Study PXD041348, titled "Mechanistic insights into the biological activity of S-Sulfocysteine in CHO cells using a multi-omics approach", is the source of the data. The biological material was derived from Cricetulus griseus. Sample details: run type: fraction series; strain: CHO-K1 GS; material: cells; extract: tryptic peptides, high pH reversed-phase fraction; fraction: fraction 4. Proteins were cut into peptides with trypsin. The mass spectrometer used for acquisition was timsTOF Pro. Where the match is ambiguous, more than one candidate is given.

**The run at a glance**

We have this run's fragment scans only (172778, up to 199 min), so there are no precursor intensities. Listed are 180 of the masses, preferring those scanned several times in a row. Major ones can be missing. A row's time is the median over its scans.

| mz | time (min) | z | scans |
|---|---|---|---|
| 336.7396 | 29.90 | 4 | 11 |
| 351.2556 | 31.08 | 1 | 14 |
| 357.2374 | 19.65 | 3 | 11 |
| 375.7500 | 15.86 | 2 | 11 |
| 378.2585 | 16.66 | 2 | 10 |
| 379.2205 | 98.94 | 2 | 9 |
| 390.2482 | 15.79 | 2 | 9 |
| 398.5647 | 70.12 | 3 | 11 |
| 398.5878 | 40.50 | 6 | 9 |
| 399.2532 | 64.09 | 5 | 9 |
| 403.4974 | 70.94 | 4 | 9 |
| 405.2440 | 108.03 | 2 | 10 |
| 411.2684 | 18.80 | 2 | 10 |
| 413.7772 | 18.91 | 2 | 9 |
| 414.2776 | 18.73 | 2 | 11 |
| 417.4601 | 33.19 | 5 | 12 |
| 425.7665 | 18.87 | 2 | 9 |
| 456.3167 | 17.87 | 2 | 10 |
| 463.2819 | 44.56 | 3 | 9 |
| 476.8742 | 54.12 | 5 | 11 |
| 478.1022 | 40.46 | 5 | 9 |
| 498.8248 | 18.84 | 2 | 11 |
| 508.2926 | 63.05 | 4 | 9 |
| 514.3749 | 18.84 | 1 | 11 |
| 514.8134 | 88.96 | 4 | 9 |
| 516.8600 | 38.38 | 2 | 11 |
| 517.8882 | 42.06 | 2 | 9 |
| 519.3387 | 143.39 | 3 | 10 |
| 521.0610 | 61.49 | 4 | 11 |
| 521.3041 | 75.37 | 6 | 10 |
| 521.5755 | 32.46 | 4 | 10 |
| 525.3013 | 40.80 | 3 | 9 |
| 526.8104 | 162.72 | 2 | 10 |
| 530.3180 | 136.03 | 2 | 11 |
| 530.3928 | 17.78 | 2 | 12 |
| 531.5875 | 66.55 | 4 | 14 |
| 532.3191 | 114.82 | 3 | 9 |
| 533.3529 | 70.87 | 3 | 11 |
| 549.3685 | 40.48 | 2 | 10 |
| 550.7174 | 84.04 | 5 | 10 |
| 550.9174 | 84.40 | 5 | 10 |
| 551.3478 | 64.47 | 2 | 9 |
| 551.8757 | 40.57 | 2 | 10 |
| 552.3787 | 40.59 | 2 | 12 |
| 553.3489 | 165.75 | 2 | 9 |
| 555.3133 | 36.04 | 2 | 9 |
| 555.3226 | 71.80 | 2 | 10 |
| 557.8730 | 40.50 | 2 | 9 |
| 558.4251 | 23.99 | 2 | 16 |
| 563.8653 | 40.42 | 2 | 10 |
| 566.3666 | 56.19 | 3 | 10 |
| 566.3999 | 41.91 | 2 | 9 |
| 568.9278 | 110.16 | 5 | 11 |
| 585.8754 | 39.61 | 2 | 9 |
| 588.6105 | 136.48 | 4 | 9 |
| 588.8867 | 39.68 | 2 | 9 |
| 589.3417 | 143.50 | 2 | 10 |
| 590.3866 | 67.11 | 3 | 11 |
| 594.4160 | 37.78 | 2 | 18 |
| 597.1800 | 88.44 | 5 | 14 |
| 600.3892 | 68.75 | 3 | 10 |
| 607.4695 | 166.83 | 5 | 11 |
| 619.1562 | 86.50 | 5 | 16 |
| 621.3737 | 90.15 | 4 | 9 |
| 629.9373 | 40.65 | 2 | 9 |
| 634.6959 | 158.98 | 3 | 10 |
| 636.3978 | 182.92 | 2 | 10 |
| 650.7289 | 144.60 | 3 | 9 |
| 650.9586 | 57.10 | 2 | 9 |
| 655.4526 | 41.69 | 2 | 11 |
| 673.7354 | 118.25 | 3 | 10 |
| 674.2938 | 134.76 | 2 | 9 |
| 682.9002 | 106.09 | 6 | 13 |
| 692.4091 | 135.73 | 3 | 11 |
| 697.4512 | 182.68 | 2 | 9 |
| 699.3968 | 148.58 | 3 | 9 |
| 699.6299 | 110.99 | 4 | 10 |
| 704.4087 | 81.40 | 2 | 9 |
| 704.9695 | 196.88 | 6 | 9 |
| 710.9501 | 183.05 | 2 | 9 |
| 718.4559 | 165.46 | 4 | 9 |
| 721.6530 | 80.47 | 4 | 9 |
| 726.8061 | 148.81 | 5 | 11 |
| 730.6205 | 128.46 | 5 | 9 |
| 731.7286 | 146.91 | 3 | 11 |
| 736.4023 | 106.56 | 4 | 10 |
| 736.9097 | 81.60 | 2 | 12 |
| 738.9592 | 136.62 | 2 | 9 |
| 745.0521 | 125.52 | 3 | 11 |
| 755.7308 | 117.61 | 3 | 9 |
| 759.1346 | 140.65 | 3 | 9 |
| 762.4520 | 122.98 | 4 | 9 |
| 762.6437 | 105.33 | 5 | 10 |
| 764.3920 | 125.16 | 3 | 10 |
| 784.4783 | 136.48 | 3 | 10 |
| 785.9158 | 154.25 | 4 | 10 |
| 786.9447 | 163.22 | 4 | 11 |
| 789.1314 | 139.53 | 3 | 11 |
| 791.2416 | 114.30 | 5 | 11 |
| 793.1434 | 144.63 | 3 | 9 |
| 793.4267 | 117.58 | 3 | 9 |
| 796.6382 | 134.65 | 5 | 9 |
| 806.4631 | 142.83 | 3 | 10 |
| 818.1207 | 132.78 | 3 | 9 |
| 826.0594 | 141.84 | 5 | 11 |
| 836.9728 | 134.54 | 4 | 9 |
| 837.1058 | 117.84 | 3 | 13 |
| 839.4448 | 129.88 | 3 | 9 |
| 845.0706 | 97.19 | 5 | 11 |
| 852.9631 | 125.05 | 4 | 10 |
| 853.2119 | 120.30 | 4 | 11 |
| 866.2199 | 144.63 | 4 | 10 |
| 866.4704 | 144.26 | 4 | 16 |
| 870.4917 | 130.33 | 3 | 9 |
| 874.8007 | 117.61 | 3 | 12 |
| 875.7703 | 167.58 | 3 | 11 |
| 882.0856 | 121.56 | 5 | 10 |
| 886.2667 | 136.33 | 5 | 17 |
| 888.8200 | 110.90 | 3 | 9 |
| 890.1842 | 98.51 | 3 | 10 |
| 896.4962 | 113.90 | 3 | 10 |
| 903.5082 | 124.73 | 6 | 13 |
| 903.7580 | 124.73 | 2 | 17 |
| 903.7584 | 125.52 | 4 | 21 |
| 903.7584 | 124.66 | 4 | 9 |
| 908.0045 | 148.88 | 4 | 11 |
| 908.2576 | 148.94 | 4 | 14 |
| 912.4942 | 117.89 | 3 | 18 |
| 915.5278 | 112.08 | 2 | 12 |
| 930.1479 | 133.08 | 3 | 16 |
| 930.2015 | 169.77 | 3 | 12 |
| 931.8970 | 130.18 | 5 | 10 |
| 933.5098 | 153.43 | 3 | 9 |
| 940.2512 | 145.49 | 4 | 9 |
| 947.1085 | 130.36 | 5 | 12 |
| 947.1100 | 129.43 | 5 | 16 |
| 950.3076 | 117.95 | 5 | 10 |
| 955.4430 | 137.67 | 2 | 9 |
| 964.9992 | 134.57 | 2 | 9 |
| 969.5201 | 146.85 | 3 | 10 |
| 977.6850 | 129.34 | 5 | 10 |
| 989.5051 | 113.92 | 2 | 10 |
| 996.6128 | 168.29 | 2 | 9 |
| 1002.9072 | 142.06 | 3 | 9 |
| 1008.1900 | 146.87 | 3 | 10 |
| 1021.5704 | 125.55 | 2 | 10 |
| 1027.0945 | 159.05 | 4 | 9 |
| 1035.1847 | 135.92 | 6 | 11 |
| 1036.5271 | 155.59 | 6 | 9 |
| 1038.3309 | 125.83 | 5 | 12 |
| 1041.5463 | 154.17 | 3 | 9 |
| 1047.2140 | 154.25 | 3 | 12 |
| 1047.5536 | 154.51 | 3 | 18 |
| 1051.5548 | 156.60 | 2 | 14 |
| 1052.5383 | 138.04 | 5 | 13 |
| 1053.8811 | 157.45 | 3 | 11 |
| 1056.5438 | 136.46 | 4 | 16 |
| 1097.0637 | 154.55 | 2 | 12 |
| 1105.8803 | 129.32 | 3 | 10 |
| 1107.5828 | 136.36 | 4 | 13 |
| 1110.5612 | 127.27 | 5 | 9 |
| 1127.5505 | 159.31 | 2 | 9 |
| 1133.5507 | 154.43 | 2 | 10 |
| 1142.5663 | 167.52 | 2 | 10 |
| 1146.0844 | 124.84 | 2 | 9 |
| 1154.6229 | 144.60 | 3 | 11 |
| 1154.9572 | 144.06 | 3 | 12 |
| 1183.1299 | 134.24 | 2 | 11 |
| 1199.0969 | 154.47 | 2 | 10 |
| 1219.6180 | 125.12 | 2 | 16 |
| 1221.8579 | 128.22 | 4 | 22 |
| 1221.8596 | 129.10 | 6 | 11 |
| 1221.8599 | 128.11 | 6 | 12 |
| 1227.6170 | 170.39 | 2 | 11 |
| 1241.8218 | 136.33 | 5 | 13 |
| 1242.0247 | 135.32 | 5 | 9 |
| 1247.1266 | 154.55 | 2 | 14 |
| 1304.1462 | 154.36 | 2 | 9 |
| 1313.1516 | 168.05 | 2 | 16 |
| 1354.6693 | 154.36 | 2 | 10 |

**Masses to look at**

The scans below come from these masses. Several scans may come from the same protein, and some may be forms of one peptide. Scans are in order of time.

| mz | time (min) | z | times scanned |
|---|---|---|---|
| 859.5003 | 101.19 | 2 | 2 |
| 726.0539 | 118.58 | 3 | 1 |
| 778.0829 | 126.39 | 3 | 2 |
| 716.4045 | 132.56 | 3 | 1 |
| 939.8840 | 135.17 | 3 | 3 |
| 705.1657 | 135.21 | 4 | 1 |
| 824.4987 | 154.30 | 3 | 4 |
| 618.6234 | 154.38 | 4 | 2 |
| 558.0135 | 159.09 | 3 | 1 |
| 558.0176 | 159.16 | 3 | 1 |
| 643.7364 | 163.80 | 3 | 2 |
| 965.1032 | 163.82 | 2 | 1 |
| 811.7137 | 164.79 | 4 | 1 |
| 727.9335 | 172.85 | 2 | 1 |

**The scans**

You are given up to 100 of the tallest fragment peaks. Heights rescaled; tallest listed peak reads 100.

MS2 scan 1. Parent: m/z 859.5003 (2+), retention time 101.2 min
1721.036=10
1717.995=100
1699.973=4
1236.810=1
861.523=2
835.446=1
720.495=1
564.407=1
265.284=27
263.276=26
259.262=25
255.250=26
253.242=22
Peaks accounted for: y2+ at 564.407, y4+ at 720.495, b5+ at 835.446, p+ at 1717.995
Potential peptides:
1. (tmtpro)-SLSENYGVLK(tmtpro) [very likely, 90%]
Protein: Peroxiredoxin-2 (PRDX2, Q8K3U7)

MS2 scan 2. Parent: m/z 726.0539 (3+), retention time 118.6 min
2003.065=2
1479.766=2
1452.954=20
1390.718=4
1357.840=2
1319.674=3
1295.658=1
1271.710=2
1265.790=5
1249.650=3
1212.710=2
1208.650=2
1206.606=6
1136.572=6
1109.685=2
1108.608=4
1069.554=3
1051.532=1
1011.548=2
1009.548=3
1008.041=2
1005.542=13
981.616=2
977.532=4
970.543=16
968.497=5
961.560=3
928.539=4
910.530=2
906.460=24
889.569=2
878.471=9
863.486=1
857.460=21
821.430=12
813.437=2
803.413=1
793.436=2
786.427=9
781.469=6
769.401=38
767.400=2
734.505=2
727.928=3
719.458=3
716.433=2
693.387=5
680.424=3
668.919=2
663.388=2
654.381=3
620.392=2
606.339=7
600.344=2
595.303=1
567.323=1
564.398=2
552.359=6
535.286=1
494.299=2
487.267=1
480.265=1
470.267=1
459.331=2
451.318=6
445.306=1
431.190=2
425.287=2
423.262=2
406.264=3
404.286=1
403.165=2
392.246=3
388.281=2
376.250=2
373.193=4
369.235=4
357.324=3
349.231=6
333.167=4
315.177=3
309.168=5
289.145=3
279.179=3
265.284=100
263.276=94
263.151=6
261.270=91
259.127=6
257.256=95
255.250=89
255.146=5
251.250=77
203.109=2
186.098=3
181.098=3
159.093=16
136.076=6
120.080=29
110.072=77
Peaks accounted for: immonium H at 110.072, immonium F at 120.080, immonium W at 159.093, y2-NH3+ at 255.146, b1+ at 392.246, y4+ at 487.267, y5+ at 600.344, b3+ at 606.339, y6-NH3+ at 769.401, y6+ at 786.427, a5+ at 793.436, b5-H2O+ at 803.413, b5+ at 821.430, y7+ at 857.460, b6+ at 968.497, y8+ at 970.543, b7-H2O+ at 1051.532, b7+ at 1069.554, b8+ at 1206.606, y10+ at 1208.650, b9+ at 1319.674, b10+ at 1390.718
Potential peptides:
1. (tmtpro)-SVDSQFTHLAWINTPR [near certain, 99%]
Protein: Peroxiredoxin-2 (PRDX2, Q8K3U7)

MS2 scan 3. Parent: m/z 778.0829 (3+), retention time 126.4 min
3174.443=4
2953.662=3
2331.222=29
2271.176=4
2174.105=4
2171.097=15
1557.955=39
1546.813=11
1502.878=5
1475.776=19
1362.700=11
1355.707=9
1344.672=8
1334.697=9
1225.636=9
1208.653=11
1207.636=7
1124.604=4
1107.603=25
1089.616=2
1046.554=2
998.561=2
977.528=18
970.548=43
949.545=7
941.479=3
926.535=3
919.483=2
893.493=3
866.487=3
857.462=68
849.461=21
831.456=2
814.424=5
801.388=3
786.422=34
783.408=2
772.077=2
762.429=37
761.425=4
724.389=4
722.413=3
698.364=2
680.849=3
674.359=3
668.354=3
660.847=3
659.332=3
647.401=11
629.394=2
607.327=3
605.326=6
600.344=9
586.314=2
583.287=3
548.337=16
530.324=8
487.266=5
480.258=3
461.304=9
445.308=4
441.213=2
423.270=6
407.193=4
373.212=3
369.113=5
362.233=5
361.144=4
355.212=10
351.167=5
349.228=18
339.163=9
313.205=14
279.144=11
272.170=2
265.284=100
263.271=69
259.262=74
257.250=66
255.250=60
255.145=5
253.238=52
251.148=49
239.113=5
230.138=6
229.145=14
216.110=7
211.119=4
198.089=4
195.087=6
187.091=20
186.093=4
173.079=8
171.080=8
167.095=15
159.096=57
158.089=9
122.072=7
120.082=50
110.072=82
Against scan 2, this peptide measures about 156.09 Da heavier. Recurring here: that scan's y4+, y5+, y6+, y7+, y8+ and y10+. Moved by the same mass: that scan's b1+ to 548.337 (b3+ here), b3+ to 762.429 (b5+ here), b5+ to 977.528 (b7+ here), b6+ to 1124.604 (b8+ here), b7+ to 1225.636 (b9+ here).
Peaks accounted for: immonium H at 110.072, immonium F at 120.082, y2-NH3+ at 255.145, y2+ at 272.170, y3-H2O+ at 355.212, b1+ at 362.233, y3+ at 373.212, b2+ at 461.304, y4+ at 487.266, b3-H2O+ at 530.324, b3+ at 548.337, y5+ at 600.344, b4-H2O+ at 629.394, b4+ at 647.401, b5+ at 762.429, p-H2O+++ at 772.077, y6+ at 786.422, b6-H2O+ at 831.456, b6+ at 849.461, y7+ at 857.462, y8+ at 970.548, b7+ at 977.528, y9+ at 1107.603, b8+ at 1124.604, b9-H2O+ at 1207.636, y10+ at 1208.653, b9+ at 1225.636, a10+ at 1334.697, b10-H2O+ at 1344.672, y11+ at 1355.707, b10+ at 1362.700, b11+ at 1475.776, b12+ at 1546.813
Potential peptides:
1. (tmtpro)-GVSVDSQFTHLAWINTPR [near certain, 99%]
Protein: Peroxiredoxin-2 (PRDX2, Q8K3U7)

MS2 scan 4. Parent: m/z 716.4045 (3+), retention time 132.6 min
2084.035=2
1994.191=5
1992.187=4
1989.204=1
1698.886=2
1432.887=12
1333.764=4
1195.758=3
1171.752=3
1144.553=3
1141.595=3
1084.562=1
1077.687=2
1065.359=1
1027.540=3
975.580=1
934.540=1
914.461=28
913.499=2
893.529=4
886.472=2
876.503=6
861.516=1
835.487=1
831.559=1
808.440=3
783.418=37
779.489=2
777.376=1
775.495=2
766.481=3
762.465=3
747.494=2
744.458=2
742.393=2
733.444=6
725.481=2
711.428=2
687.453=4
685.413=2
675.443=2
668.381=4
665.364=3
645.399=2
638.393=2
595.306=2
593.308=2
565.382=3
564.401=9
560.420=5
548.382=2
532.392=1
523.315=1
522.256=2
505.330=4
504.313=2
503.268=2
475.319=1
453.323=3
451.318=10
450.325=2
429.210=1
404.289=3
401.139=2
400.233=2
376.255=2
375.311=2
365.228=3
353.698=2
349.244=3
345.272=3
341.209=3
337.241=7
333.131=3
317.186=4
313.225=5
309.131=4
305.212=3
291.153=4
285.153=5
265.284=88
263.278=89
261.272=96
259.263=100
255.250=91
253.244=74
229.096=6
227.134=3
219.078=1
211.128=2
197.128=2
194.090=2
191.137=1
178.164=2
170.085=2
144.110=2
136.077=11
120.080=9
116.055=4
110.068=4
Peaks accounted for: immonium Y at 136.077, whole tag at 305.212, b1+ at 404.289, y1+ at 451.318, b2+ at 505.330, y7-H2O++ at 523.315, y2+ at 564.401, b3+ at 668.381, y3-NH3+ at 675.443, y4-NH3+ at 762.465, y4+ at 779.489, b4+ at 783.418, y5-NH3+ at 876.503, y5+ at 893.529, b5+ at 914.461, b6+ at 1027.540, b7+ at 1084.562, b8+ at 1141.595
Potential peptides:
1. (tmtpro)-VTYDMIGGLNSQLK(tmtpro) [very likely, 90%]
Protein: ATPase family gene 2 protein homolog A (Spata5, G3HTL1)

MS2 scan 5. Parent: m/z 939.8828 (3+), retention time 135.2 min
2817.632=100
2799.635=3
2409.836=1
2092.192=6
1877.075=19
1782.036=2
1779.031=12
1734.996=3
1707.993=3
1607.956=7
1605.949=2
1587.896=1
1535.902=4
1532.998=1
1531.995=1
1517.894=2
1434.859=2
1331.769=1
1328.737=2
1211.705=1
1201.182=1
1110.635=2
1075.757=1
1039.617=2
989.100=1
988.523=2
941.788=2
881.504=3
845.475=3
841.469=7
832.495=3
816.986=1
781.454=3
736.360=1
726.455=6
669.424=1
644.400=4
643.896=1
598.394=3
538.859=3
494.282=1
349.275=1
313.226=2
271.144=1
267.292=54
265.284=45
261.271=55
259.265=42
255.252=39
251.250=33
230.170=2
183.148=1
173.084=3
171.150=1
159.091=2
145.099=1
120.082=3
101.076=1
Peaks accounted for: immonium F at 120.082, y2+ at 598.394, b7++ at 644.400, y3+ at 669.424, y4+ at 726.455, y5+ at 841.469, b12-NH3++ at 881.504, b14++ at 989.100, y7+ at 1039.617, y8+ at 1110.635, y9+ at 1211.705, b8+ at 1434.859, b9-H2O+ at 1517.894, b9+ at 1535.902, b11+ at 1707.993, b12+ at 1779.031, b15+ at 2092.192, p+ at 2817.632
Potential peptides:
1. (tmtpro)-IGK(tmtpro)PAPDFTATAVVDGAFK(tmtpro) [very likely, 90%]
Protein: Peroxiredoxin-2 (PRDX2, Q8K3U7)

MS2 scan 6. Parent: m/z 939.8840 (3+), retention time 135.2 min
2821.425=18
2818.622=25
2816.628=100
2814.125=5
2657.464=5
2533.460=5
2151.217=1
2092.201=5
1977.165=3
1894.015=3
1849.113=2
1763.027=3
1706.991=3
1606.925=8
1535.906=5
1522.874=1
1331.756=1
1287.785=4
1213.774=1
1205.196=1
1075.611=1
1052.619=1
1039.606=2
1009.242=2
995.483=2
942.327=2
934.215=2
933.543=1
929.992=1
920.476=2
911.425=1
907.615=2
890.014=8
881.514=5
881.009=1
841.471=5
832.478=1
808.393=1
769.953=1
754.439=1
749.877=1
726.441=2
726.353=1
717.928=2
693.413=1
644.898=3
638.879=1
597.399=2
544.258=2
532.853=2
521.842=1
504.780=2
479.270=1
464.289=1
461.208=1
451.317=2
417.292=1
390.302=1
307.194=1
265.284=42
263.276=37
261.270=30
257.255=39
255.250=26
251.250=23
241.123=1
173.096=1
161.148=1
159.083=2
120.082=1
Same precursor as scan 5 and at about the same time. Recurring here: that scan's b9+, b15+, y4+, y5+ and y7+.
Peaks accounted for: immonium F at 120.082, a1+ at 390.302, y1+ at 451.317, b8++ at 717.928, y4+ at 726.441, y5+ at 841.471, b12-H2O++ at 881.009, b12-NH3++ at 881.514, b12++ at 890.014, b3+ at 907.615, p-NH3+++ at 934.215, y7+ at 1039.606, b7+ at 1287.785, b9+ at 1535.906, b10+ at 1606.925, y16-NH3+ at 1894.015, b14+ at 1977.165, b15+ at 2092.201
Potential peptides:
1. (tmtpro)-IGK(tmtpro)PAPDFTATAVVDGAFK(tmtpro) [very likely, 90%]
Protein: Peroxiredoxin-2 (PRDX2, Q8K3U7)

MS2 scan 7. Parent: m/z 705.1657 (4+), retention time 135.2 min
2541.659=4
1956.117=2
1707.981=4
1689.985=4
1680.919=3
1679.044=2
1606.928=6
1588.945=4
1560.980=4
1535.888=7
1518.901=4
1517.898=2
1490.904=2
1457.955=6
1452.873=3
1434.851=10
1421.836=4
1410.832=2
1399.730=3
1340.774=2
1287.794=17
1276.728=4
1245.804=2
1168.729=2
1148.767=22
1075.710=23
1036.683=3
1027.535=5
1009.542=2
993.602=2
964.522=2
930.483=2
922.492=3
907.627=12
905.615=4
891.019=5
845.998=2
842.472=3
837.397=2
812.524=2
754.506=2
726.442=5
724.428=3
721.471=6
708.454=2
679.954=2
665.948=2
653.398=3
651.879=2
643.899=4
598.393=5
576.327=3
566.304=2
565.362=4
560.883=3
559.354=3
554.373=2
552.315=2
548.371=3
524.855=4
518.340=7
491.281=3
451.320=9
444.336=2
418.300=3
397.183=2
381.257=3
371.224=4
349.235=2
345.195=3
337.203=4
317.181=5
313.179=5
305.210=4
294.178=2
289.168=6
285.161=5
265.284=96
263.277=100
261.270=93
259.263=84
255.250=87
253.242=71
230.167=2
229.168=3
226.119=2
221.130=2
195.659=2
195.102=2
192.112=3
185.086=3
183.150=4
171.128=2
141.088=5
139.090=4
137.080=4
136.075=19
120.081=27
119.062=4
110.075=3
The same neutral mass as scan 6, in a different charge state and at about the same time. Recurring here: that scan's b3+, b7+, b9+, b10+, y1+ and y4+.
Peaks accounted for: immonium F at 120.081, b1+ at 418.300, y1+ at 451.320, y2+ at 598.393, y4+ at 726.442, b11-NH3++ at 845.998, b3+ at 907.627, b5+ at 1075.710, b7+ at 1287.794, b8+ at 1434.851, b9-H2O+ at 1517.898, b9-NH3+ at 1518.901, b9+ at 1535.888, b10-H2O+ at 1588.945, b10+ at 1606.928, b11-H2O+ at 1689.985, b11+ at 1707.981
Potential peptides:
1. (tmtpro)-IGK(tmtpro)PAPDFTATAVVDGAFK(tmtpro) [near certain, 99%]
Protein: Peroxiredoxin-2 (PRDX2, Q8K3U7)

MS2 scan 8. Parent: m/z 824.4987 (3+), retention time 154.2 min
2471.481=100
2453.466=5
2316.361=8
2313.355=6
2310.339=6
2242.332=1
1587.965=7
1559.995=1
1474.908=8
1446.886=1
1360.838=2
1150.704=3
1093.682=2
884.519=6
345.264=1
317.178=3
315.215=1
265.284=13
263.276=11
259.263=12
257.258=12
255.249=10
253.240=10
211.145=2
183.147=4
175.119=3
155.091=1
Peaks accounted for: y1+ at 175.119, y8+ at 884.519, b5+ at 1093.682, b6+ at 1150.704, b8+ at 1360.838, b10+ at 1587.965, p+ at 2471.481
Potential peptides:
1. (tmtpro)-K(tmtpro)EGGLGPLNIPLLADVTR [very likely, 90%]
Protein: Peroxiredoxin-2 (PRDX2, Q8K3U7)

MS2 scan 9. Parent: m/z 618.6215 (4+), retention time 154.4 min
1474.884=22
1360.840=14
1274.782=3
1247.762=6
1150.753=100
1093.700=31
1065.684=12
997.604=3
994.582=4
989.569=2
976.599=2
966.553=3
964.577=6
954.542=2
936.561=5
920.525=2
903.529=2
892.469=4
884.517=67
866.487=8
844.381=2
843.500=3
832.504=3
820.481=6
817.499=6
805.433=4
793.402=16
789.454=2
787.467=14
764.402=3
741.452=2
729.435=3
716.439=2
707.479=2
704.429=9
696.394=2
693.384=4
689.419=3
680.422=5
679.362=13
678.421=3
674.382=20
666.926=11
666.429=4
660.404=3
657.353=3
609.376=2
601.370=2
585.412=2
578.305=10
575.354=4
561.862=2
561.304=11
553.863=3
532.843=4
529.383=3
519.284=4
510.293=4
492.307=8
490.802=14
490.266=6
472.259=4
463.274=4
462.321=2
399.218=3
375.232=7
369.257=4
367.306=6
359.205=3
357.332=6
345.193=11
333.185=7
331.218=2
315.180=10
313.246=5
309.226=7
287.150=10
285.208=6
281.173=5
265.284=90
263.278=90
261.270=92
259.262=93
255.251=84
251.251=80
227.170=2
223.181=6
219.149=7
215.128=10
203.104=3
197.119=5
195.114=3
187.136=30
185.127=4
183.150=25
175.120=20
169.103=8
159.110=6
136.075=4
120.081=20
The same neutral mass as scan 8, in a different charge state and at about the same time. The peaks in common include that scan's b5+, b8+, y1+ and y8+.
Peaks accounted for: y1+ at 175.120, b1++ at 369.257, y3+ at 375.232, y4-H2O+ at 472.259, y4+ at 490.266, b4++ at 490.802, y5+ at 561.304, y6-NH3+ at 657.353, y6+ at 674.382, b9-NH3++ at 729.435, y7+ at 787.467, y8+ at 884.517, y9+ at 997.604, a5+ at 1065.684, b5+ at 1093.700, b7+ at 1247.762, b8+ at 1360.840, b9+ at 1474.884
Potential peptides:
1. (tmtpro)-K(tmtpro)EGGLGPLNIPLLADVTR [near certain, 99%]
Protein: Peroxiredoxin-2 (PRDX2, Q8K3U7)
Looks chimeric with: (tmtpro)-GTDTNVFITILTTR (3+, m/z 619.35): b4+ at 679.362, y6+ at 704.429, b5+ at 793.402, b6+ at 892.469, y8+ at 964.577

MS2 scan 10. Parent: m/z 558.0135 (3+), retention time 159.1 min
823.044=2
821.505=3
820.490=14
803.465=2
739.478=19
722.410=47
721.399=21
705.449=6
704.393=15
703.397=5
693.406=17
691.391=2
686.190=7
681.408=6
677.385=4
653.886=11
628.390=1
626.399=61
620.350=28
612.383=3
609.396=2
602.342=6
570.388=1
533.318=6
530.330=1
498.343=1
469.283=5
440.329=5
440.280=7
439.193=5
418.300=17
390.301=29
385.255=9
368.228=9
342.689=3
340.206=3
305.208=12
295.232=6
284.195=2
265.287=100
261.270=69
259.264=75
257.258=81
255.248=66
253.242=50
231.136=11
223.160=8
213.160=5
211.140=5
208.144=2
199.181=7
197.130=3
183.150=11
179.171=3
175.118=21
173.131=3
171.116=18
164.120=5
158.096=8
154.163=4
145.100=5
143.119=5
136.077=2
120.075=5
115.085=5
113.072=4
Peaks accounted for: y1+ at 175.118, internal LLG at 284.195, y3-NH3+ at 368.228, y3+ at 385.255, a1+ at 390.301, b1+ at 418.300, y4+ at 498.343, b2+ at 533.318, b3-H2O+ at 602.342, b3+ at 620.350, y6+ at 626.399, a4+ at 693.406, b4-H2O+ at 703.397, b4+ at 721.399, y7+ at 739.478
Potential peptides:
1. (tmtpro)-IDSTVLLGALPLR [near certain, 99%]
Protein: Phosphatidylglycerophosphatase and protein-tyrosine phosphatase 1 (Ptpmt1, A0A9J7G7W0)

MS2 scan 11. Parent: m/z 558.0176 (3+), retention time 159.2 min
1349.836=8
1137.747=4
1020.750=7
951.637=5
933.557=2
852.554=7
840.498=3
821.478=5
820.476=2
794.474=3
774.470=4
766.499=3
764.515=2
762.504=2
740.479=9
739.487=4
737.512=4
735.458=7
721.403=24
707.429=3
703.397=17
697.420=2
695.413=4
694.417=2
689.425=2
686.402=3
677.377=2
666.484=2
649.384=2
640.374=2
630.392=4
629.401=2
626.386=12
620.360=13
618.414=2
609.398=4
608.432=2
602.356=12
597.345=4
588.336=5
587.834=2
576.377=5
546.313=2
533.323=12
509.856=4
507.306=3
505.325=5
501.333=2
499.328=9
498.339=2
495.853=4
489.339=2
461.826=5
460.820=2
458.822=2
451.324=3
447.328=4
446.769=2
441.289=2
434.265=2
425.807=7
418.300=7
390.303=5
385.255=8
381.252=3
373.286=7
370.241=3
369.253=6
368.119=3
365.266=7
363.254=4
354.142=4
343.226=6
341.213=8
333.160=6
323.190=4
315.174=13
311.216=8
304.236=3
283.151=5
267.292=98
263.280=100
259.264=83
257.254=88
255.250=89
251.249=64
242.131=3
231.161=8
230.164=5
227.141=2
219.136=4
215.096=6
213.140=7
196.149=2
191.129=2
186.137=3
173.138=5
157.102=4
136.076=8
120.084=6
Same precursor as scan 10 and at about the same time. Shared peaks include scan 10's b1+, b2+, b3+, b4+, y3+, y4+, y6+ and y7+.
Peaks accounted for: y7++ at 370.241, y3+ at 385.255, a1+ at 390.303, b1+ at 418.300, y4+ at 498.339, a2+ at 505.325, b2+ at 533.323, b3-H2O+ at 602.356, b3+ at 620.360, y6+ at 626.386, b4-H2O+ at 703.397, b4+ at 721.403, y7+ at 739.487, b5+ at 820.476, y8+ at 852.554, b6+ at 933.557, y9+ at 951.637
Potential peptides:
1. (tmtpro)-IDSTVLLGALPLR [very likely, 90%]
Protein: Phosphatidylglycerophosphatase and protein-tyrosine phosphatase 1 (Ptpmt1, A0A9J7G7W0)

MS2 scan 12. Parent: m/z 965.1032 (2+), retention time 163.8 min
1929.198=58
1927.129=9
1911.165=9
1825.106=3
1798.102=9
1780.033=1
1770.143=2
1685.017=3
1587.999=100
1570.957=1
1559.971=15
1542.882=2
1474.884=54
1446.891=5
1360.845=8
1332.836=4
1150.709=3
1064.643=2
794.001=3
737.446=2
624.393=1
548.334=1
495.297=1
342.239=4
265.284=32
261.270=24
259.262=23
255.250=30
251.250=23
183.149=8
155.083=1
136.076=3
Compared with scan 8, this peptide measures about 542.28 Da lighter. Shared peaks include scan 8's b6+, b8+ and b10+. Moved by the same mass: that scan's y8+ to 342.239 (y3+ here).
Peaks accounted for: internal GP at 155.083, y3+ at 342.239, b7++ at 624.393, b6+ at 1150.709, b8+ at 1360.845, a9+ at 1446.891, b9+ at 1474.884, a10+ at 1559.971, b10-NH3+ at 1570.957, b10+ at 1587.999, b11+ at 1685.017, b12+ at 1798.102, p+ at 1929.198
Potential peptides:
1. (tmtpro)-K(tmtpro)EGGLGPLNIPLL [near certain, 99%]
Protein: Peroxiredoxin-2 (PRDX2, Q8K3U7)

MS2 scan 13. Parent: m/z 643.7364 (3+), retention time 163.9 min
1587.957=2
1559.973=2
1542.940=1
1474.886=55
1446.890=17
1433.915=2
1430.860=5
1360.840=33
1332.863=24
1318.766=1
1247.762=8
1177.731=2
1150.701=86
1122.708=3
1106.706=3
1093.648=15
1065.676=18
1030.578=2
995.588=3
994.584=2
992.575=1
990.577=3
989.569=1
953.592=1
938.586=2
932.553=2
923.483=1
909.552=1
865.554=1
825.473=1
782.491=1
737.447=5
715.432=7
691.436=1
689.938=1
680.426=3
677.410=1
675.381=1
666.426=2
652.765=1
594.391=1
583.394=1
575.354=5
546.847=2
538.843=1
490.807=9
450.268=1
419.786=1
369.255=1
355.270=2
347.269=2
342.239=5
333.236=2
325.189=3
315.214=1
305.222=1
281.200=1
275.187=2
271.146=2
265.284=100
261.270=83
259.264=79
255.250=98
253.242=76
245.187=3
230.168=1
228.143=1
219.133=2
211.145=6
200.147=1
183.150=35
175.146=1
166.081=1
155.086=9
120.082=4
Same neutral mass as scan 12, in a different charge state and at about the same time. Shared peaks include that scan's b6+, b8+, b9+ and y3+.
Peaks accounted for: y2+ at 245.187, internal PLN at 325.189, y3+ at 342.239, b1++ at 369.255, b4++ at 490.807, b5-NH3++ at 538.843, a6+ at 1122.708, b6+ at 1150.701, b7+ at 1247.762, b8+ at 1360.840, a9+ at 1446.890, b9+ at 1474.886, a10+ at 1559.973, b10+ at 1587.957
Potential peptides:
1. (tmtpro)-K(tmtpro)EGGLGPLNIPLL [near certain, 99%]
Protein: Peroxiredoxin-2 (PRDX2, Q8K3U7)

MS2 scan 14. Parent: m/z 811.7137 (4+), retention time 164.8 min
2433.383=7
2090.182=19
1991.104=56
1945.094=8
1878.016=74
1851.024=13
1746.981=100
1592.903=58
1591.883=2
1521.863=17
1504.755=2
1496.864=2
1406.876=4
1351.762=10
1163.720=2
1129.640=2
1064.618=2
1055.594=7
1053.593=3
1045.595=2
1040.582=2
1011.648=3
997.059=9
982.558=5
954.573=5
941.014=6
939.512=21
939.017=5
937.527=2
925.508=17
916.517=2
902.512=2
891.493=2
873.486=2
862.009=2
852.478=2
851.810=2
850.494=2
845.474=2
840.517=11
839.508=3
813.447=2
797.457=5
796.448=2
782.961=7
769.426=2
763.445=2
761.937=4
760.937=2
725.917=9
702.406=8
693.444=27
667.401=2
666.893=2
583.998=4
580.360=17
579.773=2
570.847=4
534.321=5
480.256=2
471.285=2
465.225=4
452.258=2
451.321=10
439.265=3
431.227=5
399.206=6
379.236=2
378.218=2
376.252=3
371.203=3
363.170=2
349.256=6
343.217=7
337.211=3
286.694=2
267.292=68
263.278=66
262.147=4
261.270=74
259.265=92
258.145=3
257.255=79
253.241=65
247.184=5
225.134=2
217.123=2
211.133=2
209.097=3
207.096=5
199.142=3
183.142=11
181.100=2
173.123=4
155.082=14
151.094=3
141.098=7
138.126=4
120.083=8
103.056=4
Peaks accounted for: immonium F at 120.083, b1+ at 376.252, internal PAPL at 379.236, internal PGML at 399.206, y1+ at 451.321, b3+ at 534.321, y2+ at 580.360, y3+ at 693.444, b5+ at 702.406, b12++ at 725.917, y11-NH3++ at 769.426, y4+ at 840.517, b15++ at 845.474, y5-NH3+ at 937.527, b17++ at 939.512, y5+ at 954.573, b19++ at 1045.595, y6+ at 1055.594, b11+ at 1351.762, b13+ at 1521.863, b14+ at 1592.903, b16+ at 1746.981, b17+ at 1878.016, b18+ at 1991.104, b19+ at 2090.182
Potential peptides:
1. (tmtpro)-AGTPAPLARPDVAAPGMLVVTNFLEK(tmtpro) [near certain, 99%]
Protein: ATPase family gene 2 protein homolog A (Spata5, G3HTL1)

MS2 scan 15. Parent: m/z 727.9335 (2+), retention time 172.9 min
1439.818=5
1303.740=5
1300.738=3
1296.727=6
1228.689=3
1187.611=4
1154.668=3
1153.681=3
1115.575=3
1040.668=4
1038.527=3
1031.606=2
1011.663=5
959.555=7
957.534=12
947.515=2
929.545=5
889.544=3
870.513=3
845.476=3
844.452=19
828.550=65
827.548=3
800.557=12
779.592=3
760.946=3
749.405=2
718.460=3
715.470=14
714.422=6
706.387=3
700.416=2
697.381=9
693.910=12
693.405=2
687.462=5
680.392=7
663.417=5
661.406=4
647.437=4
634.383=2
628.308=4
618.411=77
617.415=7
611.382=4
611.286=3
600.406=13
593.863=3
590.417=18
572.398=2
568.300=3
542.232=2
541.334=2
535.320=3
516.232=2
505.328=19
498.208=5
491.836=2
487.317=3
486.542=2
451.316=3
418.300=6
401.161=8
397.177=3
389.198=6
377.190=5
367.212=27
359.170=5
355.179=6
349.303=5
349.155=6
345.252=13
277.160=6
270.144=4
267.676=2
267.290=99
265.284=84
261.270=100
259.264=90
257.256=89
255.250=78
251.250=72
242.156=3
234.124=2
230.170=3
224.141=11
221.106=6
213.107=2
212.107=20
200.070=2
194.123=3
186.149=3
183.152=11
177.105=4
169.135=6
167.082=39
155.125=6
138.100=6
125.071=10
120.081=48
Peaks accounted for: none
Potential peptides: unknown

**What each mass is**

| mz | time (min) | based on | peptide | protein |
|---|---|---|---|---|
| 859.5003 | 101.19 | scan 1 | (tmtpro)-SLSENYGVLK(tmtpro) | PRDX2 |
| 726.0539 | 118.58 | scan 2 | (tmtpro)-SVDSQFTHLAWINTPR | PRDX2 |
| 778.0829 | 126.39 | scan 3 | (tmtpro)-GVSVDSQFTHLAWINTPR | PRDX2 |
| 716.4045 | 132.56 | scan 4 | (tmtpro)-VTYDMIGGLNSQLK(tmtpro) | Spata5 |
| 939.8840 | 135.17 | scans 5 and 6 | (tmtpro)-IGK(tmtpro)PAPDFTATAVVDGAFK(tmtpro) | PRDX2 |
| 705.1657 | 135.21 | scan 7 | (tmtpro)-IGK(tmtpro)PAPDFTATAVVDGAFK(tmtpro) | PRDX2 |
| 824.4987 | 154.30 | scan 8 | (tmtpro)-K(tmtpro)EGGLGPLNIPLLADVTR | PRDX2 |
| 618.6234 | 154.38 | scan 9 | (tmtpro)-K(tmtpro)EGGLGPLNIPLLADVTR | PRDX2 |
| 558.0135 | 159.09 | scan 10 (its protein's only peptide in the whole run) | (tmtpro)-IDSTVLLGALPLR | Ptpmt1 (rests on one peptide) |
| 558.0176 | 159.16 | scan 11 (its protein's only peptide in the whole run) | (tmtpro)-IDSTVLLGALPLR | Ptpmt1 (rests on one peptide) |
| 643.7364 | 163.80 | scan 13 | (tmtpro)-K(tmtpro)EGGLGPLNIPLL | PRDX2 |
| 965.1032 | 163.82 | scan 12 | (tmtpro)-K(tmtpro)EGGLGPLNIPLL | PRDX2 |
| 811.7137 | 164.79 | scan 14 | (tmtpro)-AGTPAPLARPDVAAPGMLVVTNFLEK(tmtpro) | Spata5 |
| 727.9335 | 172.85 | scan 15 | unlabelled | - |

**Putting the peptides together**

- Scans 1, 2, 3, 5, 6, 7, 8, 9, 12 and 13: 6 peptides of Peroxiredoxin-2 (PRDX2, Q8K3U7). These scans cover residues 8-26 and 74-119 of its 198 residues.
- Scans 4 and 14: 2 peptides of ATPase family gene 2 protein homolog A (Spata5, G3HTL1). These scans cover residues 28-53 and 350-363 of its 893 residues.